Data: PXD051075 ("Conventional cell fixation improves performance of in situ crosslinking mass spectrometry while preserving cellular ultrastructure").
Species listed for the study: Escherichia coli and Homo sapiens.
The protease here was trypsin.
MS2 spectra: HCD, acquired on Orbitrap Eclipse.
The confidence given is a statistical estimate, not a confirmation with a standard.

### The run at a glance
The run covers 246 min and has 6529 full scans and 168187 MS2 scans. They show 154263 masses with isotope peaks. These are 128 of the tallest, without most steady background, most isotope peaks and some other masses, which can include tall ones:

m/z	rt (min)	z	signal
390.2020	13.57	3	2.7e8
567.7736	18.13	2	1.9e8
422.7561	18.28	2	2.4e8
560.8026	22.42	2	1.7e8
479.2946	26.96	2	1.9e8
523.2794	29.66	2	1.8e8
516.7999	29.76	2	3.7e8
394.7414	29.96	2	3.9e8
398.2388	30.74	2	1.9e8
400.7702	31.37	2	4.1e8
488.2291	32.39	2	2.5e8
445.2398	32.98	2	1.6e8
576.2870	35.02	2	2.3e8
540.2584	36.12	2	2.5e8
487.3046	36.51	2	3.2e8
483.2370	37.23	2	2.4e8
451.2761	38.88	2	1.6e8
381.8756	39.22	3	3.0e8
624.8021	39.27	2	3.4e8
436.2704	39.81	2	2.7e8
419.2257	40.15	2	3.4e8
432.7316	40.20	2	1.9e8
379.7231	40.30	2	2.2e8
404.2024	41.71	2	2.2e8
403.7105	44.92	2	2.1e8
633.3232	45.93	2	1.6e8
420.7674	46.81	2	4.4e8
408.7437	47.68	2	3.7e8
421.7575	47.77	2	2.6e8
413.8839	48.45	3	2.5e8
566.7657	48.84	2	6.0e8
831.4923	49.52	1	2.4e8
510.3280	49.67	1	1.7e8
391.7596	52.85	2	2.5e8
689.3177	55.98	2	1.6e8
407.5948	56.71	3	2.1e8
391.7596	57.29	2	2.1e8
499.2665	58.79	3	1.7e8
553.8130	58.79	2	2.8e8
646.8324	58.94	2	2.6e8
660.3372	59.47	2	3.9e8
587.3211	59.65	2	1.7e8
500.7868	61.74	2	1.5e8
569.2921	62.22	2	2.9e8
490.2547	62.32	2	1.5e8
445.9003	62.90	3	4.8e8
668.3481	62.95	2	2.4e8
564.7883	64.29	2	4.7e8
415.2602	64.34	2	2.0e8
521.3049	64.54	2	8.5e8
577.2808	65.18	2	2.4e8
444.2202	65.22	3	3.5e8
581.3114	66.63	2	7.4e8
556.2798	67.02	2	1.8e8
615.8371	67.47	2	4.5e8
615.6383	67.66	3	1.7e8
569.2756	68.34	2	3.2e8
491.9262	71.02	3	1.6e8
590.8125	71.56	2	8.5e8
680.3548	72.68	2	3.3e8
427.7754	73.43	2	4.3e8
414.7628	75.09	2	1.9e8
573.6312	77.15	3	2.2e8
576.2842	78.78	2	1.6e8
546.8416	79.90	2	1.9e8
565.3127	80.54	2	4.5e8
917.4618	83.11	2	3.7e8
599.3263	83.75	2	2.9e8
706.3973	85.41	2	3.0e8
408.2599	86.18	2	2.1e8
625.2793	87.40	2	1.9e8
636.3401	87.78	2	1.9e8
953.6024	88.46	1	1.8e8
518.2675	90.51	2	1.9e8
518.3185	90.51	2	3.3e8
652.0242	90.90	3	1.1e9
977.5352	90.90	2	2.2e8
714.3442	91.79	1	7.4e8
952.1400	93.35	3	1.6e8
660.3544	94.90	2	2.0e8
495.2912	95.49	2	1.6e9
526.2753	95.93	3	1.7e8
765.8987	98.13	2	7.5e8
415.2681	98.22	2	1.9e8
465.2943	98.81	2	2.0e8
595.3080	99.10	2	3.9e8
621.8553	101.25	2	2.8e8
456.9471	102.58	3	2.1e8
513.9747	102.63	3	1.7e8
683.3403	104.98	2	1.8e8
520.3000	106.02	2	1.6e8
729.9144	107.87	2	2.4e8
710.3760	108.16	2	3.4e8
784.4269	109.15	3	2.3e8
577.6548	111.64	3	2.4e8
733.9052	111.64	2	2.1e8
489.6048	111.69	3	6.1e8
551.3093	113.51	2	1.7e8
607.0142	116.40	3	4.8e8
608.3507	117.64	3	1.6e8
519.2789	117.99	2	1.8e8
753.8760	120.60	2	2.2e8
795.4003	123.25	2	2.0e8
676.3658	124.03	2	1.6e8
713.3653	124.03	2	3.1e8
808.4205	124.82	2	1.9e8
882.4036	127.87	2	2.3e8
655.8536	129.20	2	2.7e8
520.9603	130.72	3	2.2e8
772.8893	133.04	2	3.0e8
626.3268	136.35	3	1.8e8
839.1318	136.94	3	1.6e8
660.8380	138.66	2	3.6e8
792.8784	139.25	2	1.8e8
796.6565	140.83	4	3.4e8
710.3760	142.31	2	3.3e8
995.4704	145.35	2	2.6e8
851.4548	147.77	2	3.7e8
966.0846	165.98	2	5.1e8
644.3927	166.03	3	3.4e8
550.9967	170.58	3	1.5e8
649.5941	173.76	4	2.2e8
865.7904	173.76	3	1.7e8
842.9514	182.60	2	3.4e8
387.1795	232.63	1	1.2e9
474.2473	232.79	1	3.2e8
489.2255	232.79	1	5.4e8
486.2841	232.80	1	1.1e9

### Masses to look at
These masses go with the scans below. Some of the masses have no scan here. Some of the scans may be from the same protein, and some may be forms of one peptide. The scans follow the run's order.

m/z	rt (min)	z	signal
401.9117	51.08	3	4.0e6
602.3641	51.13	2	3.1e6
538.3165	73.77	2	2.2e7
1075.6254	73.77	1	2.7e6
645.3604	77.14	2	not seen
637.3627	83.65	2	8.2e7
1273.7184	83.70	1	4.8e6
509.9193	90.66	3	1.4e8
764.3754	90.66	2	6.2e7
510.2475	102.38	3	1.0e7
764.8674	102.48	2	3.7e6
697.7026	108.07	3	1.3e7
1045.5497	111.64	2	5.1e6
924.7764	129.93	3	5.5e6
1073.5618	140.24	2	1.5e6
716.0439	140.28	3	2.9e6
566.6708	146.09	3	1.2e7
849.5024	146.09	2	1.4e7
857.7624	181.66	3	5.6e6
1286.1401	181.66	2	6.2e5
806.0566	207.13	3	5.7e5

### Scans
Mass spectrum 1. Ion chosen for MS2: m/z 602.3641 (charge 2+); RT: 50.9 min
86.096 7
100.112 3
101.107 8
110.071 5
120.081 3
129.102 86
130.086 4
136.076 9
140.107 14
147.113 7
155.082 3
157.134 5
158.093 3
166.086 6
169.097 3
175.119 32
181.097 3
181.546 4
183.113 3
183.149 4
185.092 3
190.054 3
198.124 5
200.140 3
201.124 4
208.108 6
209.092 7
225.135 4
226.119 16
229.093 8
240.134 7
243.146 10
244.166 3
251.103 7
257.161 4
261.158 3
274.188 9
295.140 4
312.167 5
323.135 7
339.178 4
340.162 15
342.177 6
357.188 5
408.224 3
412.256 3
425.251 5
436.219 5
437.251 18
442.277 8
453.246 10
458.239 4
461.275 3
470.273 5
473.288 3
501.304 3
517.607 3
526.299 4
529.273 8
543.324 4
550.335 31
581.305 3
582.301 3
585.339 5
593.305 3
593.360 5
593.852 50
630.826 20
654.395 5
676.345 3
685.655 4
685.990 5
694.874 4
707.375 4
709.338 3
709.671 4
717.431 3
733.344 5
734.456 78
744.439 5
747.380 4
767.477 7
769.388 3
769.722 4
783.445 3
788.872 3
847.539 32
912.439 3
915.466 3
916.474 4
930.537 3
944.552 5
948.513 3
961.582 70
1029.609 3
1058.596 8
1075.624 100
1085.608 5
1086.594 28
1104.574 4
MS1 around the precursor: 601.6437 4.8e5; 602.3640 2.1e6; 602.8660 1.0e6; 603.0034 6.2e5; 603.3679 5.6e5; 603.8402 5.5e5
Matched peaks: 86.10 imm. L/I | 101.11 a(1) | 136.08 imm. Y | 158.09 y(1)-NH3 | 175.12 y(1) | 225.14 b(2)-H2O | 226.12 b(2)-NH3 | 229.09 internal NN | 243.15 b(2) | 257.16 y(2)-NH3 | 274.19 y(2) | 339.18 b(3)-H2O | 340.16 b(3)-NH3 | 342.18 internal NNI | 357.19 b(3) | 412.26 internal NIK(+56.03) | 437.25 y(3) | 442.28 a(4) | 453.25 b(4)-NH3 | 461.28 internal K(+56.03)LY | 470.27 b(4) | 526.30 internal NNIK(+56.03) | 550.34 y(4) | 593.36 precursor-H2O(2+) | 593.85 precursor-NH3(2+) | 654.40 b(5) | 717.43 y(5)-NH3 | 734.46 y(5) | 767.48 b(6) | 847.54 y(6) | 930.54 b(7) | 944.55 y(7)-NH3 | 961.58 y(7) | 1029.61 b(8) | 1058.60 y(8)-NH3 | 1075.62 y(8)
Putative IDs: {"KNNIK(+56.03)LYVR": "90%"}
From: Heat shock protein HSP 90-alpha (HSP90AA1, P07900) (or a close relative)

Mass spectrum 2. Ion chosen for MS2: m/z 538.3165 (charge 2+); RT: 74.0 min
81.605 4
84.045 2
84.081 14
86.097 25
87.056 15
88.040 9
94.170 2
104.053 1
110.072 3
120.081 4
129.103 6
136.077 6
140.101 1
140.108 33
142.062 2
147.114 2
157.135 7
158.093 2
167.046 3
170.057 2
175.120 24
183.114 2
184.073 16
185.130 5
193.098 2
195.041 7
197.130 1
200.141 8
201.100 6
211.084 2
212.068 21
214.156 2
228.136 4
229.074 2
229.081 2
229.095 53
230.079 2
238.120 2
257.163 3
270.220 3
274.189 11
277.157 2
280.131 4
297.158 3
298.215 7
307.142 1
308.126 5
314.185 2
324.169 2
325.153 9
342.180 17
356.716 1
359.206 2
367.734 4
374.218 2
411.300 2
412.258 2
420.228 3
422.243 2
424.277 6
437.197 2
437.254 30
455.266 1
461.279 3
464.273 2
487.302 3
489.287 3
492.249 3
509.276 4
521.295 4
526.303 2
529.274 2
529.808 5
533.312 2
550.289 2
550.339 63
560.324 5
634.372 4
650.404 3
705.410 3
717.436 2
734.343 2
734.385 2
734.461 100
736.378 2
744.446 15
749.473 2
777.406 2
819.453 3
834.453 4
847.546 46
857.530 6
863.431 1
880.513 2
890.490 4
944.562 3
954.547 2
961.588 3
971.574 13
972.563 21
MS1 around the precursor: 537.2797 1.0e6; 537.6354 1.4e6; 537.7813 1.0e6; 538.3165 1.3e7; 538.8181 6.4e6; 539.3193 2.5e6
Compared with scan 1, the neutral mass is about 128.10 Da lighter. Recurring here: scan 1's y(1), y(2), y(3), y(4), y(5), y(6) and y(7). Moved by the same mass: scan 1's b(3) to 229.10 (b(2) here), b(4) to 342.18 (b(3) here), b(5) to 526.30 (b(4) here).
Matched peaks: 86.10 imm. L/I | 87.06 a(1) | 136.08 imm. Y | 158.09 y(1)-NH3 | 175.12 y(1) | 200.14 internal NI-CO | 201.10 a(2) | 211.08 b(2)-H2O | 212.07 b(2)-NH3 | 228.14 internal NI | 229.10 b(2) | 257.16 y(2)-NH3 | 270.22 internal IK(+56.03)-CO | 274.19 y(2) | 277.16 internal LY | 298.22 internal IK(+56.03) | 314.19 a(3) | 324.17 b(3)-H2O | 325.15 b(3)-NH3 | 342.18 b(3) | 367.73 y(5)(2+) | 411.30 internal IK(+56.03)L | 412.26 internal NIK(+56.03) | 420.23 y(3)-NH3 | 424.28 y(6)(2+) | 437.25 y(3) | 461.28 internal K(+56.03)LY | 509.28 b(4)-NH3 | 526.30 b(4) | 529.81 precursor-NH3(2+) | 533.31 y(4)-NH3 | 550.34 y(4) | 717.44 y(5)-NH3 | 734.46 y(5) | 847.55 y(6) | 944.56 y(7)-NH3 | 961.59 y(7)
Putative IDs: {"NNIK(+56.03)LYVR": "90%"}
From: Heat shock protein HSP 90-alpha (HSP90AA1, P07900) (or a close relative)

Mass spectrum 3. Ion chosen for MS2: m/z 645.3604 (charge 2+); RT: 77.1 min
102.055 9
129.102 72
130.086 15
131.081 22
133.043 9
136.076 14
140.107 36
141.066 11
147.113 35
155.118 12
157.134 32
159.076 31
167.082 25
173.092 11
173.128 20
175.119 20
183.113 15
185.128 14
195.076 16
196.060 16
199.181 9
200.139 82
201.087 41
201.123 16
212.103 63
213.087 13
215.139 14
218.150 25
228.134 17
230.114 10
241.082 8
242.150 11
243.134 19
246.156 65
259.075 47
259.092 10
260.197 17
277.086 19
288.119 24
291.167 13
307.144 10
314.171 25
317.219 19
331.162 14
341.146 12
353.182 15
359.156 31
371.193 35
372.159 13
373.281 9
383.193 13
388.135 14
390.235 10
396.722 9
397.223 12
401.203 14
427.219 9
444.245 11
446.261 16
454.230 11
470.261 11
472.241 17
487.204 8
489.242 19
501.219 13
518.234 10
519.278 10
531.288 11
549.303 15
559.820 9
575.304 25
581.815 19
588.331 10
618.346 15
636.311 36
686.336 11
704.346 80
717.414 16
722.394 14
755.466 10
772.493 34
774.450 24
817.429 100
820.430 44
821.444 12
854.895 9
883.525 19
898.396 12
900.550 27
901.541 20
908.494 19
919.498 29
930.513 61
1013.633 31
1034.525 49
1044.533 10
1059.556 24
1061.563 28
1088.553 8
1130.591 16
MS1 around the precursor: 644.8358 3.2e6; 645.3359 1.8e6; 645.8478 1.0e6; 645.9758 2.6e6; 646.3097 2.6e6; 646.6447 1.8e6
Matched peaks: 102.06 a(1) | 129.10 y(1)-H2O | 130.09 y(1)-NH3 | 147.11 y(1) | 213.09 b(2)-CH4SO | 259.08 b(2)-H2O | 260.20 y(2) | 277.09 b(2) | 372.16 b(3)-H2O | 373.28 y(3) | 454.23 b(4)-CH4SO | 755.47 y(6)-NH3 | 772.49 y(6) | 883.53 y(7)-NH3 | 900.55 y(7) | 1013.63 y(8)
Putative IDs: {"EM(+15.99)LQQSK(+56.03)ILK": "40%", "other": "60%"}
From: Heat shock protein HSP 90-alpha (HSP90AA1, P07900) (or a close relative), if the peptide is right

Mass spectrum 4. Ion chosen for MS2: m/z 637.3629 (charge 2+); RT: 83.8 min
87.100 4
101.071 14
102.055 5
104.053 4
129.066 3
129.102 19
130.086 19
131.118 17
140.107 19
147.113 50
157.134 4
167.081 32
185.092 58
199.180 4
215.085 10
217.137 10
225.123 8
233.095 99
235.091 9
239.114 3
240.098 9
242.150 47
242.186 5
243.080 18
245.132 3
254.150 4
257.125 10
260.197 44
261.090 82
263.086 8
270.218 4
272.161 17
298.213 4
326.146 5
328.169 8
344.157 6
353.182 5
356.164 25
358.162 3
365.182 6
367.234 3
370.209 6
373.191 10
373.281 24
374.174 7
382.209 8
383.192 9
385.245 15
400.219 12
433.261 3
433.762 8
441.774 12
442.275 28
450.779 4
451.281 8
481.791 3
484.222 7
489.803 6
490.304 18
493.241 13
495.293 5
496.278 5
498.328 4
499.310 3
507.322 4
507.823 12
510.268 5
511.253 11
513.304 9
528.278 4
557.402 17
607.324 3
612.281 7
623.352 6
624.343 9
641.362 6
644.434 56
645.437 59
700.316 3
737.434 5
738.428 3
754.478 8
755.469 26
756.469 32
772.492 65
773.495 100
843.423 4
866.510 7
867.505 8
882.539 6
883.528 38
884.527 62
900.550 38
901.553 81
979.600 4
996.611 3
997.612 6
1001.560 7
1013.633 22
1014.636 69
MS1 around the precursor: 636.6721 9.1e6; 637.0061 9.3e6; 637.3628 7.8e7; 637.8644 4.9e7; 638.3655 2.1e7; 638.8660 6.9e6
Matched peaks: 101.07 imm. Q | 102.06 a(1) | 104.05 imm. M | 129.10 y(1)-H2O | 130.09 y(1)-NH3 | 147.11 y(1) | 233.10 a(2) | 242.19 y(2)-H2O | 243.08 b(2)-H2O | 260.20 y(2) | 261.09 b(2) | 326.15 internal QQS-H2O | 344.16 internal QQS | 356.16 b(3)-H2O | 367.23 internal SK(+56.03)I-H2O | 370.21 internal LQQ | 373.19 internal MLQ | 373.28 y(3) | 374.17 b(3) | 382.21 internal QSK(+56.03)-H2O | 385.25 internal SK(+56.03)I | 400.22 internal QSK(+56.03) | 441.77 y(7)-H2O(2+) | 450.78 y(7)(2+) | 484.22 b(4)-H2O | 498.33 internal SK(+56.03)IL | 507.32 y(8)(2+) | 513.30 internal QSK(+56.03)I | 528.28 internal QQSK(+56.03) | 557.40 y(4) | 612.28 b(5)-H2O | 644.43 y(5) | 754.48 y(6)-H2O | 755.47 y(6)-NH3 | 772.49 y(6) | 882.54 y(7)-H2O | 883.53 y(7)-NH3 | 900.55 y(7) | 996.61 y(8)-NH3 | 1013.63 y(8)
Putative IDs: {"EMLQQSK(+56.03)ILK": "90%"}
From: Heat shock protein HSP 90-alpha (HSP90AA1, P07900) (or a close relative)

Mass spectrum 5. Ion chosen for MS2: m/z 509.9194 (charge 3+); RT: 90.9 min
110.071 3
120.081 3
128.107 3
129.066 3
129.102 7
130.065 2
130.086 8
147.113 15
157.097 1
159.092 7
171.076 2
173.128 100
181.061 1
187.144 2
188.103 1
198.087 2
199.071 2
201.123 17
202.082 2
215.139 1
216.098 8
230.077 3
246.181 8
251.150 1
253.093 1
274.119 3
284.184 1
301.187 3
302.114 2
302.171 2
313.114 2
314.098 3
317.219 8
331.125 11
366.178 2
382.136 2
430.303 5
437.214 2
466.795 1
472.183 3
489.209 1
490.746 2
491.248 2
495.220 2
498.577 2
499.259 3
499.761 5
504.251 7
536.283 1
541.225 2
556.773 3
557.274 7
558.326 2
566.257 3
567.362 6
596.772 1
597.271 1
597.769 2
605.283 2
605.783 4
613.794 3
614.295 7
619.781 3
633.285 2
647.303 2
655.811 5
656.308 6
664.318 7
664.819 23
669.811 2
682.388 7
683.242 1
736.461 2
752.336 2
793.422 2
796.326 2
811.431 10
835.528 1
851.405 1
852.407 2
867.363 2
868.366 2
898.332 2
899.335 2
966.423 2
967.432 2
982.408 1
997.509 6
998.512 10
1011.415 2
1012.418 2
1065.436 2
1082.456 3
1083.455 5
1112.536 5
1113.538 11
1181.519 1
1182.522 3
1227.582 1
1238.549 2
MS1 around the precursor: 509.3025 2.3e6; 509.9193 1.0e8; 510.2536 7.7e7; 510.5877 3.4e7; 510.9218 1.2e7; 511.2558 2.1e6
Matched peaks: 110.07 imm. H | 129.10 y(1)-H2O | 130.09 y(1)-NH3 | 147.11 y(1) | 159.09 imm. W | 173.13 a(2) | 187.14 internal LT-CO | 188.10 internal TN-CO | 198.09 internal TN-H2O | 201.12 b(2) | 202.08 internal ND-CO | 215.14 internal LT | 216.10 internal TN | 230.08 internal ND | 246.18 y(2) | 251.15 internal HL | 253.09 internal DH | 274.12 internal DW-CO | 284.18 y(5)(2+) | 302.11 internal DW | 302.17 b(3) | 313.11 internal TND-H2O | 317.22 y(3) | 331.13 internal TND | 366.18 internal DHL | 382.14 internal EDH | 430.30 y(4) | 437.21 internal DHLA | 490.75 y(8)-NH3(2+) | 495.22 internal EDHL | 499.26 y(8)(2+) | 556.77 y(9)(2+) | 567.36 y(5) | 597.27 b(10)-H2O(2+) | 597.77 b(10)-H2O(2+) isotope | 605.28 y(10)-NH3(2+) | 613.79 y(10)(2+) | 664.32 y(11)(2+) | 682.39 y(6) | 793.42 y(7)-H2O | 811.43 y(7) | 997.51 y(8) | 1112.54 y(9)
Putative IDs: {"SLTNDWEDHLAVK": "99%"}
From: Heat shock protein HSP 90-alpha (HSP90AA1, P07900) (or a close relative)

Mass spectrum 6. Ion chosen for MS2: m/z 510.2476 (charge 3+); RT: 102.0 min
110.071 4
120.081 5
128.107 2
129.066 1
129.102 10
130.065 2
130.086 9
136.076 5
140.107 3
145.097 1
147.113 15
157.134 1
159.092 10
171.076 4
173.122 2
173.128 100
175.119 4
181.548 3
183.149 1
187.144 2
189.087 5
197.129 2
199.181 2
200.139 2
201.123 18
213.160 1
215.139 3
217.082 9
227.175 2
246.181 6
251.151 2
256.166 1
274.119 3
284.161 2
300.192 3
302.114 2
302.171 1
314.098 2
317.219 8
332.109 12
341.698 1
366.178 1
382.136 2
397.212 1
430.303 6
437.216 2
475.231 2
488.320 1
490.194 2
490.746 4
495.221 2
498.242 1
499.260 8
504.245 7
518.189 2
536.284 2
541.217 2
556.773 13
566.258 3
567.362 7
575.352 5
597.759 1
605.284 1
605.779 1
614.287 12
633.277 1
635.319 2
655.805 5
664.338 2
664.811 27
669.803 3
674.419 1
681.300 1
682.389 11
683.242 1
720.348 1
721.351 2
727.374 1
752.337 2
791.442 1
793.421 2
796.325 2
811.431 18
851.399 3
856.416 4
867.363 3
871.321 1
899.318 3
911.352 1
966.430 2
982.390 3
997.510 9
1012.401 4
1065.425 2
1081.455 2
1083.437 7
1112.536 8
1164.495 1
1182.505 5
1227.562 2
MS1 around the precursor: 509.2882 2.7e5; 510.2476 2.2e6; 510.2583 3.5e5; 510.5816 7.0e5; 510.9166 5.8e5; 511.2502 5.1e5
Against scan 5, this peptide measures about 0.98 Da heavier. Shared peaks include scan 5's y(4), y(5), y(6), y(7), y(8), y(8)(2+), y(9) and y(9)(2+). Moved by the same mass, divided by the ion's charge: scan 5's y(10)(2+) to 614.29, y(11)(2+) to 664.81.
Matched peaks: 110.07 imm. H | 129.10 y(1)-H2O | 130.09 y(1)-NH3 | 147.11 y(1) | 159.09 imm. W | 173.13 a(2) | 187.14 internal LT-CO | 189.09 internal TN(+0.98)-CO | 197.13 internal LT-H2O | 201.12 b(2) | 215.14 internal LT | 217.08 internal TN(+0.98) | 246.18 y(2) | 251.15 internal HL | 274.12 internal DW-CO | 284.16 b(3)-H2O | 300.19 y(3)-NH3 | 302.11 internal DW | 302.17 b(3) | 314.10 internal TN(+0.98)D-H2O | 317.22 y(3) | 332.11 internal TN(+0.98)D | 341.70 y(6)(2+) | 366.18 internal DHL | 382.14 internal EDH | 397.21 y(7)-H2O(2+) | 430.30 y(4) | 437.22 internal DHLA | 490.75 y(8)-NH3(2+) | 495.22 internal EDHL | 499.26 y(8)(2+) | 504.25 precursor-H2O(3+) | 518.19 internal TN(+0.98)DW | 541.22 b(9)-H2O(2+) | 556.77 y(9)(2+) | 567.36 y(5) | 597.76 b(10)-H2O(2+) | 605.28 y(10)-H2O(2+) | 614.29 y(10)(2+) | 633.28 b(11)-H2O(2+) | 655.81 y(11)-H2O(2+) | 664.81 y(11)(2+) | 682.39 y(6) | 721.35 y(12)(2+) | 793.42 y(7)-H2O | 811.43 y(7) | 997.51 y(8) | 1112.54 y(9) | 1227.56 y(10)
Putative IDs: {"SLTN(+0.98)DWEDHLAVK": "99%"}
From: Heat shock protein HSP 90-alpha (HSP90AA1, P07900) (or a close relative)

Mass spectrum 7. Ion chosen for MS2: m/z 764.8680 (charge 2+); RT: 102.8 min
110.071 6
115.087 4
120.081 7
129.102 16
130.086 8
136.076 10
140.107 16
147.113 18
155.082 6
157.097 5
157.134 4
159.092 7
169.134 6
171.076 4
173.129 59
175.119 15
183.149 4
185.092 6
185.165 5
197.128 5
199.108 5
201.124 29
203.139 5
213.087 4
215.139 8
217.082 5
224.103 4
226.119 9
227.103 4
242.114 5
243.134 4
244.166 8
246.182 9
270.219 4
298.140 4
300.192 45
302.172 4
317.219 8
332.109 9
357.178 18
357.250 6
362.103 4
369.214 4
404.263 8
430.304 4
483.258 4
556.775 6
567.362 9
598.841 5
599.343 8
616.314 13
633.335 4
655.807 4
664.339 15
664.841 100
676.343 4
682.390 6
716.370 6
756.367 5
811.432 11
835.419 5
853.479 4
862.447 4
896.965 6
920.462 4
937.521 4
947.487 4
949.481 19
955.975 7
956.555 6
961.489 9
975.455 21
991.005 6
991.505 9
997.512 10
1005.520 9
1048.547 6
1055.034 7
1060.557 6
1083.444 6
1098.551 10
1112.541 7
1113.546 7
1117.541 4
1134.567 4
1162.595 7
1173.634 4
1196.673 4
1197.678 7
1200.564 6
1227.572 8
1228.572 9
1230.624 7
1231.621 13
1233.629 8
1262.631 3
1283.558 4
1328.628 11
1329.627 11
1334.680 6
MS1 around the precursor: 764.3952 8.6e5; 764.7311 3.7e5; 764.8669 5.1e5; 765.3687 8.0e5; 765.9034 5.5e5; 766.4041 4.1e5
Same neutral mass as scan 6, at another charge. Recurring here: that scan's y(4), y(5), y(6), y(7), y(8), y(9), y(9)(2+) and y(10).
Matched peaks: 110.07 imm. H | 129.10 y(1)-H2O | 130.09 y(1)-NH3 | 147.11 y(1) | 159.09 imm. W | 173.13 a(2) | 201.12 b(2) | 246.18 y(2) | 300.19 y(3)-NH3 | 302.17 b(3) | 317.22 y(3) | 332.11 internal TN(+0.98)D | 430.30 y(4) | 556.78 y(9)(2+) | 567.36 y(5) | 655.81 y(11)-H2O(2+) | 682.39 y(6) | 811.43 y(7) | 997.51 y(8) | 1112.54 y(9) | 1113.55 y(9) isotope | 1227.57 y(10) | 1228.57 y(10) isotope | 1283.56 b(11)
Putative IDs: {"SLTN(+0.98)DWEDHLAVK": "99%"}
From: Heat shock protein HSP 90-alpha (HSP90AA1, P07900) (or a close relative)

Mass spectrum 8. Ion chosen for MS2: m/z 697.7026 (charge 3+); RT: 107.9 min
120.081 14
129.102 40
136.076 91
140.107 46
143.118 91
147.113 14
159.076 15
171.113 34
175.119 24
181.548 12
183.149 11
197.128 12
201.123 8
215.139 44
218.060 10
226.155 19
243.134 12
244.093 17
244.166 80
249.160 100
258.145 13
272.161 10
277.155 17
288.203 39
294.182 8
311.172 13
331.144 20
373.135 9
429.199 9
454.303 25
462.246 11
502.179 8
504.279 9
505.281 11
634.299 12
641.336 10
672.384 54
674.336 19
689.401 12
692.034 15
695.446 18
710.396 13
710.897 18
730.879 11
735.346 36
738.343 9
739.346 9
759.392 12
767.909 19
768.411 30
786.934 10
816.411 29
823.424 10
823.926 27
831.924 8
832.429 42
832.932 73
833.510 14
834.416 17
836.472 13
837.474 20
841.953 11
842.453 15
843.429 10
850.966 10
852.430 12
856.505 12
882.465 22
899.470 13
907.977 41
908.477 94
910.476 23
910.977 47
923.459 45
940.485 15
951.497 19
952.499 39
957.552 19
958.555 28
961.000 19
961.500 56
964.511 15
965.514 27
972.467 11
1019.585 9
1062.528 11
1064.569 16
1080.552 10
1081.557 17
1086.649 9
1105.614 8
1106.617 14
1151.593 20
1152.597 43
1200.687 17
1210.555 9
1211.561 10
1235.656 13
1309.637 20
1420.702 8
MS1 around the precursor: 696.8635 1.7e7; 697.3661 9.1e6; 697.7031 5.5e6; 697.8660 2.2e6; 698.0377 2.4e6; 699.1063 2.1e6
Matched peaks: 136.08 imm. Y | 175.12 y(1) | 249.16 a(2) | 277.16 b(2) | 373.14 internal DQE | 462.25 y(3) | 502.18 internal DQEE | 672.38 y(5) | 692.03 precursor-NH3(3+) | 841.95 y(13)-NH3(2+) | 842.45 y(13)-NH3(2+) isotope | 899.47 b(14)-H2O(2+) | 907.98 y(14)(2+) | 908.48 b(14)(2+) | 958.56 y(7) | 964.51 y(15)(2+) | 1086.65 y(8) | 1200.69 y(9)
Putative IDs: {"YIDQEELNKTK(+57.02)PIWTR": "70%", "other": "30%"}
From: Heat shock protein HSP 90-alpha (HSP90AA1, P07900) (or a close relative), if the peptide is right

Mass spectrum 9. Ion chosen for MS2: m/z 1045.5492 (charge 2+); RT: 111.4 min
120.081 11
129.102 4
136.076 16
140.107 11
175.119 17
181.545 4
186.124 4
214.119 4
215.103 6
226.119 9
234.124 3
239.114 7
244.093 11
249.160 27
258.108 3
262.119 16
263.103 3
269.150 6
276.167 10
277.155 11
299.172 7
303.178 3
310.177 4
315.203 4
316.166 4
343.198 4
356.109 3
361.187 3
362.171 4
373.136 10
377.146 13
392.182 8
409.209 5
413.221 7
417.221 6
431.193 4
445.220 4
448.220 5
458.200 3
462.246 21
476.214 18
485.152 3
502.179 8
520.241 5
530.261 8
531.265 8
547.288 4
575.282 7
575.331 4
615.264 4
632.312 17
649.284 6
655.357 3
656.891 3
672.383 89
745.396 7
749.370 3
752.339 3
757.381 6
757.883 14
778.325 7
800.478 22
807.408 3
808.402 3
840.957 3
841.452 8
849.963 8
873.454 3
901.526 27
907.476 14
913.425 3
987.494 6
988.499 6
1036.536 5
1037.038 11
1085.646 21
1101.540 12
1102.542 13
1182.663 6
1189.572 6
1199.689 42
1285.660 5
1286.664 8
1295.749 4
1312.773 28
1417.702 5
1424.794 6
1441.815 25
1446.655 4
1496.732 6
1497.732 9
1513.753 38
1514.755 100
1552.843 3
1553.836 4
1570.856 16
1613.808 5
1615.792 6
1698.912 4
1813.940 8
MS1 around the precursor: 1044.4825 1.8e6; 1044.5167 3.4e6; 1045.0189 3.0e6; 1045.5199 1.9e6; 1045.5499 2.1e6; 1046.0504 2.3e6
Matched peaks: 136.08 imm. Y | 175.12 y(1) | 244.09 internal DQ | 249.16 a(2) | 258.11 internal QE | 276.17 y(2) | 277.16 b(2) | 299.17 internal NK(+56.03) | 373.14 internal DQE | 392.18 b(3) | 445.22 y(3)-NH3 | 462.25 y(3) | 502.18 internal DQEE | 520.24 b(4) | 575.33 y(4) | 649.28 b(5) | 655.36 y(5)-NH3 | 656.89 y(10)(2+) | 672.38 y(5) | 778.33 b(6) | 800.48 y(6) | 840.96 y(13)-H2O(2+) | 841.45 y(13)-NH3(2+) | 849.96 y(13)(2+) | 901.53 y(7) | 907.48 y(14)(2+) | 1036.54 precursor-H2O(2+) | 1037.04 precursor-NH3(2+) | 1085.65 y(8) | 1182.66 y(9)-NH3 | 1189.57 b(9) | 1199.69 y(9) | 1295.75 y(10)-NH3 | 1312.77 y(10) | 1424.79 y(11)-NH3 | 1441.82 y(11) | 1552.84 y(12)-H2O | 1553.84 y(12)-NH3 | 1570.86 y(12) | 1698.91 y(13) | 1813.94 y(14)
Putative IDs: {"YIDQEELNK(+56.03)TKPIWTR": "90%"}
From: Heat shock protein HSP 90-alpha (HSP90AA1, P07900) (or a close relative)

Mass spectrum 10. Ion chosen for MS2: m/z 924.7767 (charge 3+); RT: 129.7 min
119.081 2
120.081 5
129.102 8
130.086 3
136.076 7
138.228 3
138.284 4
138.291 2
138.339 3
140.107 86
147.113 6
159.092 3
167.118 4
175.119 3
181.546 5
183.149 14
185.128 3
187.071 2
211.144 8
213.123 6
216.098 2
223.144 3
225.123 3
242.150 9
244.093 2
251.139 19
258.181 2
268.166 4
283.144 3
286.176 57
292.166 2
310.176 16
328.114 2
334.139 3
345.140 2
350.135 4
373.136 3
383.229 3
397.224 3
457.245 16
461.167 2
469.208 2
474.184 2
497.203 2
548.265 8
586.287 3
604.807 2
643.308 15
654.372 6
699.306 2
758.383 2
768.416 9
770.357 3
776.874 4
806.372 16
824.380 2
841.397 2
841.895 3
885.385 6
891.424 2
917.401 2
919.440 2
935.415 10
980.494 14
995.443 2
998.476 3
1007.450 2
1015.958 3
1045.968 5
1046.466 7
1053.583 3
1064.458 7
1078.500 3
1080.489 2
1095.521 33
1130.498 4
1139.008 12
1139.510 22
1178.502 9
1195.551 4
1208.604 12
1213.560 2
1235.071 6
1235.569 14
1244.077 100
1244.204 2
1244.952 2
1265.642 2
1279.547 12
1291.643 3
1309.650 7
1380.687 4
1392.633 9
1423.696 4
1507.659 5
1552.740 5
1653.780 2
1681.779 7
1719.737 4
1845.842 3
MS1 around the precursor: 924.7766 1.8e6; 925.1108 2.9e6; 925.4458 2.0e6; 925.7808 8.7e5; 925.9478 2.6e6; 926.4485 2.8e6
Matched peaks: 120.08 imm. F | 129.10 y(1)-H2O | 130.09 y(1)-NH3 | 136.08 imm. Y | 147.11 y(1) | 159.09 imm. W | 183.15 internal PI-CO | 187.07 internal GE | 211.14 internal PI | 216.10 internal TN | 244.09 internal NE | 258.18 a(2) | 268.17 b(2)-H2O | 286.18 b(2) | 292.17 y(2)-H2O | 310.18 y(2) | 328.11 internal PDD | 334.14 internal GEF | 345.14 internal TNE | 350.14 internal EYG | 373.14 internal NEE | 383.23 b(3) | 397.22 internal PIW | 457.25 y(3) | 474.18 internal TNEE | 497.20 internal YGEF | 586.29 y(4) | 643.31 y(5) | 654.37 internal PIWTR | 768.42 internal PIWTRN | 806.37 y(6) | 917.40 y(15)(2+) | 935.42 y(7) | 995.44 y(16)(2+) | 1045.97 y(17)(2+) | 1046.47 y(17)(2+) isotope | 1053.58 b(8) | 1064.46 y(8) | 1130.50 y(18)-NH3(2+) | 1139.01 y(18)(2+) | 1139.51 y(18)(2+) isotope | 1178.50 y(9) | 1195.55 y(19)(2+) | 1235.07 y(20)-H2O(2+) | 1235.57 y(20)-NH3(2+) | 1244.08 y(20)(2+) | 1279.55 y(10) | 1380.69 b(11) | 1392.63 y(11) | 1507.66 y(12) | 1719.74 y(14)
Putative IDs: {"TK(+56.03)PIWTRNPDDITNEEYGEFYK": "90%"}
From: Heat shock protein HSP 90-alpha (HSP90AA1, P07900)

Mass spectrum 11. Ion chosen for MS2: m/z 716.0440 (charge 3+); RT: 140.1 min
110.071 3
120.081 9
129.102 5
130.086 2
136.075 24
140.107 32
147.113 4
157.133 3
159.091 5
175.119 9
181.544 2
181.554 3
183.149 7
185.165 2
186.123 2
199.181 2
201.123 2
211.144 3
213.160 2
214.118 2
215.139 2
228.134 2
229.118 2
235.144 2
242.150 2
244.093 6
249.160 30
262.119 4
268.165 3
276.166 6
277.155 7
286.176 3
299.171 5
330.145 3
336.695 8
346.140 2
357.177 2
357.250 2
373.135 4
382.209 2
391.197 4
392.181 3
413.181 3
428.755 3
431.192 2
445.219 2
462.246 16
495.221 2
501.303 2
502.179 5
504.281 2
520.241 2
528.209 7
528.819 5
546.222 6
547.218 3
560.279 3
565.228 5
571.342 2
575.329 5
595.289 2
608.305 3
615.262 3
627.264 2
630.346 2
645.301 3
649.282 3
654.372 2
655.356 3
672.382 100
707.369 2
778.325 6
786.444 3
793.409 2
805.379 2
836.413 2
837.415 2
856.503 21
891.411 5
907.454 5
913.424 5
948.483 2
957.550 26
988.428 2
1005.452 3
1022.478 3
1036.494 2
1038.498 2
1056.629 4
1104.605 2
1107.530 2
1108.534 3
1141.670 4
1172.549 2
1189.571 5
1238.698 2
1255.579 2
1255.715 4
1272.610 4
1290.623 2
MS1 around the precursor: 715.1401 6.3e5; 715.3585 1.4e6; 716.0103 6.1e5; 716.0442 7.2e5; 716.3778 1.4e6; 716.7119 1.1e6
Against scan 9, the neutral mass is about 56.03 Da heavier. Shared peaks include that scan's b(5), b(6), b(9), y(1), y(2), y(3), y(4) and y(5). Shifted by that mass: that scan's y(6) to 856.50, y(7) to 957.55, y(8) to 1141.67, y(9) to 1255.72.
Matched peaks: 136.08 imm. Y | 159.09 imm. W | 175.12 y(1) | 183.15 internal PI-CO | 201.12 internal ID-CO | 211.14 internal PI | 228.13 internal LN | 229.12 internal ID | 244.09 internal DQ | 249.16 a(2) | 268.17 internal K(+56.03)T-H2O | 276.17 y(2) | 277.16 b(2) | 286.18 internal K(+56.03)T | 299.17 internal NK(+56.03) | 336.70 y(5)(2+) | 357.18 internal IDQ | 373.14 internal DQE | 392.18 b(3) | 428.76 y(6)(2+) | 445.22 y(3)-NH3 | 462.25 y(3) | 502.18 internal DQEE | 520.24 b(4) | 571.34 y(8)(2+) | 575.33 y(4) | 595.29 b(9)(2+) | 649.28 b(5) | 654.37 y(5)-H2O | 655.36 y(5)-NH3 | 672.38 y(5) | 778.33 b(6) | 856.50 y(6) | 891.41 b(7) | 957.55 y(7) | 988.43 b(8)-NH3 | 1005.45 b(8) | 1141.67 y(8) | 1172.55 b(9)-NH3 | 1189.57 b(9) | 1238.70 y(9)-NH3 | 1255.72 y(9) | 1272.61 b(10)-H2O | 1290.62 b(10)
Putative IDs: {"YIDQEELNK(+56.03)TK(+56.03)PIWTR": "90%"}
From: Heat shock protein HSP 90-alpha (HSP90AA1, P07900) (or a close relative)

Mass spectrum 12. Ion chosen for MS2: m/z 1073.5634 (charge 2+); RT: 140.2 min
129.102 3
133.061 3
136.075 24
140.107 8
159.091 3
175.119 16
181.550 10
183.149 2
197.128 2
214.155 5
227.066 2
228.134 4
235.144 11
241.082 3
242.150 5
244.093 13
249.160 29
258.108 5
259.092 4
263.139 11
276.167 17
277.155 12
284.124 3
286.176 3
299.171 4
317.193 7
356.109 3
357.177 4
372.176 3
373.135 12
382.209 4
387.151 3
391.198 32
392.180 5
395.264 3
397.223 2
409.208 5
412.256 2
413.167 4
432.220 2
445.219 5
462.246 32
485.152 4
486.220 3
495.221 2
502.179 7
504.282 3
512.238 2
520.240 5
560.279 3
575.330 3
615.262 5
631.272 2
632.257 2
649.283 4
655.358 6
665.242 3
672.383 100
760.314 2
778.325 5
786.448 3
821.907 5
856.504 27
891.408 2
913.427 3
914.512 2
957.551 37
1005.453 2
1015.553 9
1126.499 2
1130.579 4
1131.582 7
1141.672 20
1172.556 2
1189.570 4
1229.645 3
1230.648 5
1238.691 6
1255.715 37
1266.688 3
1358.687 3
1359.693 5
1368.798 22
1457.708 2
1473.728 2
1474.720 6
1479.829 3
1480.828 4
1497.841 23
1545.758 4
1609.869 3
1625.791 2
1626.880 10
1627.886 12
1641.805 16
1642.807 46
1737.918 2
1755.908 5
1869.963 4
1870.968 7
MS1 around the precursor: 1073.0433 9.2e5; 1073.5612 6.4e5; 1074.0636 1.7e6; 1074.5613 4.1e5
The same neutral mass as scan 11, at another charge and at about the same time. Shared peaks include that scan's y(2), y(3), y(4), y(5), y(6), y(7), y(8) and y(9).
Matched peaks: 136.08 imm. Y | 159.09 imm. W | 175.12 y(1) | 228.13 internal LN | 241.08 internal EE-H2O | 244.09 internal DQ | 249.16 a(2) | 258.11 internal QE | 259.09 internal EE | 276.17 y(2) | 277.16 b(2) | 286.18 internal K(+56.03)T | 299.17 internal NK(+56.03) | 357.18 internal IDQ | 372.18 internal EEL | 373.14 internal DQE | 387.15 internal QEE | 392.18 b(3) | 395.26 internal K(+56.03)PI | 397.22 internal PIW | 412.26 internal LNK(+56.03) | 445.22 y(3)-NH3 | 462.25 y(3) | 486.22 internal IDQE | 502.18 internal DQEE | 520.24 b(4) | 575.33 y(4) | 631.27 b(5)-H2O | 632.26 b(5)-NH3 | 649.28 b(5) | 655.36 y(5)-NH3 | 672.38 y(5) | 760.31 b(6)-H2O | 778.33 b(6) | 856.50 y(6) | 891.41 b(7) | 957.55 y(7) | 1005.45 b(8) | 1141.67 y(8) | 1172.56 b(9)-NH3 | 1189.57 b(9) | 1238.69 y(9)-NH3 | 1255.72 y(9) | 1368.80 y(10) | 1457.71 b(11)-NH3 | 1479.83 y(11)-H2O | 1480.83 y(11)-H2O isotope | 1497.84 y(11) | 1609.87 y(12)-NH3 | 1626.88 y(12) | 1627.89 y(12) isotope | 1737.92 y(13)-NH3 | 1869.96 y(14) | 1870.97 b(14)
Putative IDs: {"YIDQEELNK(+56.03)TK(+56.03)PIWTR": "90%"}
From: Heat shock protein HSP 90-alpha (HSP90AA1, P07900) (or a close relative)

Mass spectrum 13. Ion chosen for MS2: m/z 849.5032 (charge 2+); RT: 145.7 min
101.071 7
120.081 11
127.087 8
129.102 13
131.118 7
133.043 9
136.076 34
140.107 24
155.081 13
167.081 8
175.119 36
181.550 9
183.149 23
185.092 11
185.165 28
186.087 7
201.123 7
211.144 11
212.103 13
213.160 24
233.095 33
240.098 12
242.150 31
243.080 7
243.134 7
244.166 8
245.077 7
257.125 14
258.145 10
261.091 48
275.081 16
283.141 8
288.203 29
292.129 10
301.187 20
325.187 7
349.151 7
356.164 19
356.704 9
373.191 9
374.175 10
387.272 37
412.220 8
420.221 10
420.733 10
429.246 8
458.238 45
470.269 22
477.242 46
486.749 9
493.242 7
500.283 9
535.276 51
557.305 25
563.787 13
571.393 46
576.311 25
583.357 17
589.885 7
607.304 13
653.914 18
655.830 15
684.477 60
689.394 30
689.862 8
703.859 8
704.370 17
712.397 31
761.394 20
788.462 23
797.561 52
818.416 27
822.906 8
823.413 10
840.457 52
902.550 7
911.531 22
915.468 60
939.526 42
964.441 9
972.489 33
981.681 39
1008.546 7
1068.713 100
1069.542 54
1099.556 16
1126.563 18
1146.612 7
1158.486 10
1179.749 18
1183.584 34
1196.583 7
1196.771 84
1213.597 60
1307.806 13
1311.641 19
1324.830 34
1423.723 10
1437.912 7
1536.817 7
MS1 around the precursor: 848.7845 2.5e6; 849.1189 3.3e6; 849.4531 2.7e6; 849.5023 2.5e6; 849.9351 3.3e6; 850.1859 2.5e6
Against scan 4, this peptide measures about 424.28 Da heavier. Shared peaks include that scan's b(2) and b(3). Shifted by that mass: that scan's y(1) to 571.39 (y(4) here), y(2) to 684.48 (y(5) here), y(3) to 797.56 (y(6) here), y(4) to 981.68 (y(7) here), y(5) to 1068.71 (y(8) here).
Matched peaks: 101.07 imm. Q | 175.12 y(1) | 233.10 a(2) | 243.08 b(2)-H2O | 261.09 b(2) | 288.20 y(2) | 356.16 b(3)-H2O | 373.19 internal MLQ | 374.18 b(3) | 387.27 y(3) | 571.39 y(4) | 589.89 y(9)-H2O(2+) | 653.91 y(10)-H2O(2+) | 684.48 y(5) | 797.56 y(6) | 981.68 y(7) | 1068.71 y(8) | 1179.75 y(9)-NH3 | 1196.77 y(9) | 1307.81 y(10)-NH3 | 1324.83 y(10) | 1437.91 y(11)
Putative IDs: {"EMLQQSK(+56.03)ILK(+56.03)VIR": "90%"}
From: Heat shock protein HSP 90-alpha (HSP90AA1, P07900) (or a close relative)

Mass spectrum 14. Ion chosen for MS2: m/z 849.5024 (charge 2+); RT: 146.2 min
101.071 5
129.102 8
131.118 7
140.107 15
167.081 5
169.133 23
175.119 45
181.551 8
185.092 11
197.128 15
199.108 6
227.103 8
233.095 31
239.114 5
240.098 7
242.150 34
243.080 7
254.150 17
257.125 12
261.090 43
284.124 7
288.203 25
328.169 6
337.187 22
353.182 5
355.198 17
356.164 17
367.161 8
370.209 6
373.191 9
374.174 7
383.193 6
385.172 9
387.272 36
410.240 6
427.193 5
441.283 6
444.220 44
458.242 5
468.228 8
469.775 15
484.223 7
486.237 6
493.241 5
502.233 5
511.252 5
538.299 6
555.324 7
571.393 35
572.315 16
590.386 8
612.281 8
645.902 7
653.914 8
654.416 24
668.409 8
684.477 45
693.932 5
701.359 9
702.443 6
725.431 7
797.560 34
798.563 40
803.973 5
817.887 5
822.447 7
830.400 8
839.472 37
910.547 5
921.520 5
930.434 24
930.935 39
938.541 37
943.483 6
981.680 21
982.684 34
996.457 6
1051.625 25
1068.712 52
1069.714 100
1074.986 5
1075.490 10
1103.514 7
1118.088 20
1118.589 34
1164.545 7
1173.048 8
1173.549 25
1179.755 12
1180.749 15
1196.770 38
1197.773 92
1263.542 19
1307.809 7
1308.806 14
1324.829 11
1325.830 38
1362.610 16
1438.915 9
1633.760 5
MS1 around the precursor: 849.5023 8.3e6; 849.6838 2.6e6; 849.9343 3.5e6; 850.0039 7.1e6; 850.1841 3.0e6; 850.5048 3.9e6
Same precursor as scan 13. Recurring here: scan 13's y(3), y(4), y(5), y(6), y(7), y(8), y(9) and y(10).
Matched peaks: 101.07 imm. Q | 175.12 y(1) | 233.10 a(2) | 243.08 b(2)-H2O | 261.09 b(2) | 288.20 y(2) | 356.16 b(3)-H2O | 370.21 internal LQQ | 373.19 internal MLQ | 374.17 b(3) | 387.27 y(3) | 484.22 b(4)-H2O | 502.23 b(4) | 571.39 y(4) | 612.28 b(5)-H2O | 653.91 y(10)-H2O(2+) | 684.48 y(5) | 797.56 y(6) | 981.68 y(7) | 1068.71 y(8) | 1179.76 y(9)-NH3 | 1180.75 y(9)-NH3 isotope | 1196.77 y(9) | 1307.81 y(10)-NH3 | 1324.83 y(10)
Putative IDs: {"EMLQQSK(+56.03)ILK(+56.03)VIR": "90%"}
From: Heat shock protein HSP 90-alpha (HSP90AA1, P07900) (or a close relative)

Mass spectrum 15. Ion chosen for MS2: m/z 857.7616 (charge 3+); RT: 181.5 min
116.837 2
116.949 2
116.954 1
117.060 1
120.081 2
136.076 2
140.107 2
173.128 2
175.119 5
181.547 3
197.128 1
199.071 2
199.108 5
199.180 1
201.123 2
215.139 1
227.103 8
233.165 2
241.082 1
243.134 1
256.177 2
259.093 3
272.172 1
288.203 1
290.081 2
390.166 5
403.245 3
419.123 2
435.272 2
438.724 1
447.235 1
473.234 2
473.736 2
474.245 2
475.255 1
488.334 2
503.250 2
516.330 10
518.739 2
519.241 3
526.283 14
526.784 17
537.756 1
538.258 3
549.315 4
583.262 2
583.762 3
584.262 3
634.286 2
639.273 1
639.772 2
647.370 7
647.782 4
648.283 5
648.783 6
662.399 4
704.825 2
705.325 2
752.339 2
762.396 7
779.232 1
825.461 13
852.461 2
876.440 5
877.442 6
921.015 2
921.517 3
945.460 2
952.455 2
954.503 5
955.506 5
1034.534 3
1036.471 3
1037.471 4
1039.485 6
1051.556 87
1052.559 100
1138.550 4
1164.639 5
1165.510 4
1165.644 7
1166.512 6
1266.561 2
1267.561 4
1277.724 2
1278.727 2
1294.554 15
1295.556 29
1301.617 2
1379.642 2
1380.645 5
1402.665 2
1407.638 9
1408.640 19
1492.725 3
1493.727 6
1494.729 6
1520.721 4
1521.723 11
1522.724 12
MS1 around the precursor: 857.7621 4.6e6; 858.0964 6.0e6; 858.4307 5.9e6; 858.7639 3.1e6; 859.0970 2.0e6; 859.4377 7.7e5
Matched peaks: 120.08 b(2)-NH3(2+) | 136.08 imm. Y | 175.12 y(1) | 256.18 b(2) | 288.20 y(2) | 390.17 internal PEY | 403.25 b(3) | 419.12 internal C(+57.02)EE | 435.27 y(3) | 438.72 b(7)(2+) | 488.33 a(4) | 503.25 internal IPEY | 516.33 b(4) | 518.74 b(8)(2+) | 526.28 y(8)(2+) | 526.78 y(8)(2+) isotope | 549.32 y(4) | 583.26 b(9)(2+) | 583.76 b(9)(2+) isotope | 584.26 b(9)(2+) 2nd isotope | 639.27 b(10)-NH3(2+) | 639.77 b(10)-NH3(2+) isotope | 647.37 b(5) | 647.78 b(10)(2+) | 648.28 b(10)(2+) isotope | 648.78 b(10)(2+) 2nd isotope | 662.40 y(5) | 762.40 b(6) | 825.46 y(6) | 876.44 b(7) | 954.50 y(7) | 955.51 y(7) isotope | 1034.53 y(8)-NH3 | 1036.47 b(8) | 1037.47 b(8) isotope | 1051.56 y(8) | 1052.56 y(8) isotope | 1164.64 y(9) | 1165.51 b(9) | 1165.64 y(9) isotope | 1166.51 b(9) isotope | 1266.56 a(10) | 1277.72 y(10) | 1278.73 y(10) isotope | 1294.55 b(10) | 1379.64 a(11) | 1407.64 b(11) | 1492.73 a(12) | 1520.72 b(12)
Putative IDs: {"RVFIMDNC(+57.02)EELIPEYLNFIR": "99%"}
From: Heat shock protein HSP 90-alpha (HSP90AA1, P07900)

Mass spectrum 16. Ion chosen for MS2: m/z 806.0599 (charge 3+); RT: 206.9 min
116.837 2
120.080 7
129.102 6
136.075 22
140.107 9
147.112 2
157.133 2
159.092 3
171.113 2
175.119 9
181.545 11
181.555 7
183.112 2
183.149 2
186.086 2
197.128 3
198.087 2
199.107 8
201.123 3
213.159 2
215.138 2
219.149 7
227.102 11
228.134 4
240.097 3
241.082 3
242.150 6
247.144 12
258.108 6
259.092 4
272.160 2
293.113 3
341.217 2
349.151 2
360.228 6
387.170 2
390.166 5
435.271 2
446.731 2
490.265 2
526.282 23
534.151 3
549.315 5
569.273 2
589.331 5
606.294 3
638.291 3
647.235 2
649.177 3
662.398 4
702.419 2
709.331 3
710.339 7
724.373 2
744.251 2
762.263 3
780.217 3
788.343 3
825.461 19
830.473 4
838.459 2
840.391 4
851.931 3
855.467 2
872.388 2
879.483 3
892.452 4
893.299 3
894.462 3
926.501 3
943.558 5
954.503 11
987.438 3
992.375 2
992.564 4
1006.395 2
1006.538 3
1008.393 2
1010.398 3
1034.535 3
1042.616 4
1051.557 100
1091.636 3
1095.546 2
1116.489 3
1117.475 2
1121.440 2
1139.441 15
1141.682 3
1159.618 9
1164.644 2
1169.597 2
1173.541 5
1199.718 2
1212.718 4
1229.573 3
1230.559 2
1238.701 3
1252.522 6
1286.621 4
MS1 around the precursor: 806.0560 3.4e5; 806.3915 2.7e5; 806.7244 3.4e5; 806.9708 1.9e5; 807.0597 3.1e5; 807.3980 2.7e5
Compared with scan 15, the neutral mass is about 155.11 Da lighter. Recurring here: that scan's y(3), y(4), y(5), y(6), y(7), y(8), y(8)(2+) and y(9). Shifted by that mass: scan 15's b(9) to 1010.40 (b(8) here), b(10) to 1139.44 (b(9) here), b(11) to 1252.52 (b(10) here).
Matched peaks: 120.08 imm. F | 136.08 imm. Y | 175.12 y(1) | 199.11 internal PE-CO | 219.15 a(2) | 227.10 internal PE | 228.13 internal LN | 241.08 internal EE-H2O | 247.14 b(2) | 259.09 internal EE | 293.11 internal EY | 360.23 b(3) | 390.17 internal PEY | 435.27 y(3) | 526.28 y(8)(2+) | 534.15 internal N(+0.98)C(+57.02)EE | 549.32 y(4) | 606.29 b(5) | 662.40 y(5) | 825.46 y(6) | 954.50 y(7) | 992.38 b(8)-H2O | 1010.40 b(8) | 1034.54 y(8)-NH3 | 1051.56 y(8) | 1139.44 b(9) | 1164.64 y(9) | 1252.52 b(10)
Putative IDs: {"VFIMDN(+0.98)C(+57.02)EELIPEYLNFIR": "95%"}
From: Heat shock protein HSP 90-alpha (HSP90AA1, P07900)

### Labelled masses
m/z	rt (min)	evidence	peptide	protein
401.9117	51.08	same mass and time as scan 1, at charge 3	KNNIK(+56.03)LYVR	HSP90AA1 (or a close relative)
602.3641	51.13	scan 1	KNNIK(+56.03)LYVR	HSP90AA1 (or a close relative)
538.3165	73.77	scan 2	NNIK(+56.03)LYVR	HSP90AA1 (or a close relative)
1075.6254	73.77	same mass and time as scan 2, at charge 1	NNIK(+56.03)LYVR	HSP90AA1 (or a close relative)
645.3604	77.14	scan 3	EM(+15.99)LQQSK(+56.03)ILK (only a guess)	HSP90AA1 (or a close relative), if the peptide is right
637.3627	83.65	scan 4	EMLQQSK(+56.03)ILK	HSP90AA1 (or a close relative)
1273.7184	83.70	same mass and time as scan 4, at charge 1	EMLQQSK(+56.03)ILK	HSP90AA1 (or a close relative)
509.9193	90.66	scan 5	SLTNDWEDHLAVK	HSP90AA1 (or a close relative)
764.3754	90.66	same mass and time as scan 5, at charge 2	SLTNDWEDHLAVK	HSP90AA1 (or a close relative)
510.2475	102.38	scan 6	SLTN(+0.98)DWEDHLAVK	HSP90AA1 (or a close relative)
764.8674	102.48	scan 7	SLTN(+0.98)DWEDHLAVK	HSP90AA1 (or a close relative)
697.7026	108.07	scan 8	YIDQEELNKTK(+57.02)PIWTR (uncertain)	HSP90AA1 (or a close relative), if the peptide is right
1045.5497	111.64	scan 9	YIDQEELNK(+56.03)TKPIWTR	HSP90AA1 (or a close relative)
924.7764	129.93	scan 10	TK(+56.03)PIWTRNPDDITNEEYGEFYK	HSP90AA1
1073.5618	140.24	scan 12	YIDQEELNK(+56.03)TK(+56.03)PIWTR	HSP90AA1 (or a close relative)
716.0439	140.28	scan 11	YIDQEELNK(+56.03)TK(+56.03)PIWTR	HSP90AA1 (or a close relative)
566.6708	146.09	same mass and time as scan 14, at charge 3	EMLQQSK(+56.03)ILK(+56.03)VIR	HSP90AA1 (or a close relative)
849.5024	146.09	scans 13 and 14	EMLQQSK(+56.03)ILK(+56.03)VIR	HSP90AA1 (or a close relative)
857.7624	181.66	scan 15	RVFIMDNC(+57.02)EELIPEYLNFIR	HSP90AA1
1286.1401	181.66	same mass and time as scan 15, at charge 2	RVFIMDNC(+57.02)EELIPEYLNFIR	HSP90AA1
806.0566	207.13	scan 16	VFIMDN(+0.98)C(+57.02)EELIPEYLNFIR	HSP90AA1

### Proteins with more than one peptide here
- Scans 1, 2, 4, 5, 6, 7, 9, 10, 11, 12, 13, 14, 15 and 16: 9 peptides of Heat shock protein HSP 90-alpha (HSP90AA1, P07900). These scans cover residues 284-327, 358-386 and 401-413 of its 732 residues. 6 of the peptides could also come from a close relative. Scans 3 and 8 may belong here too.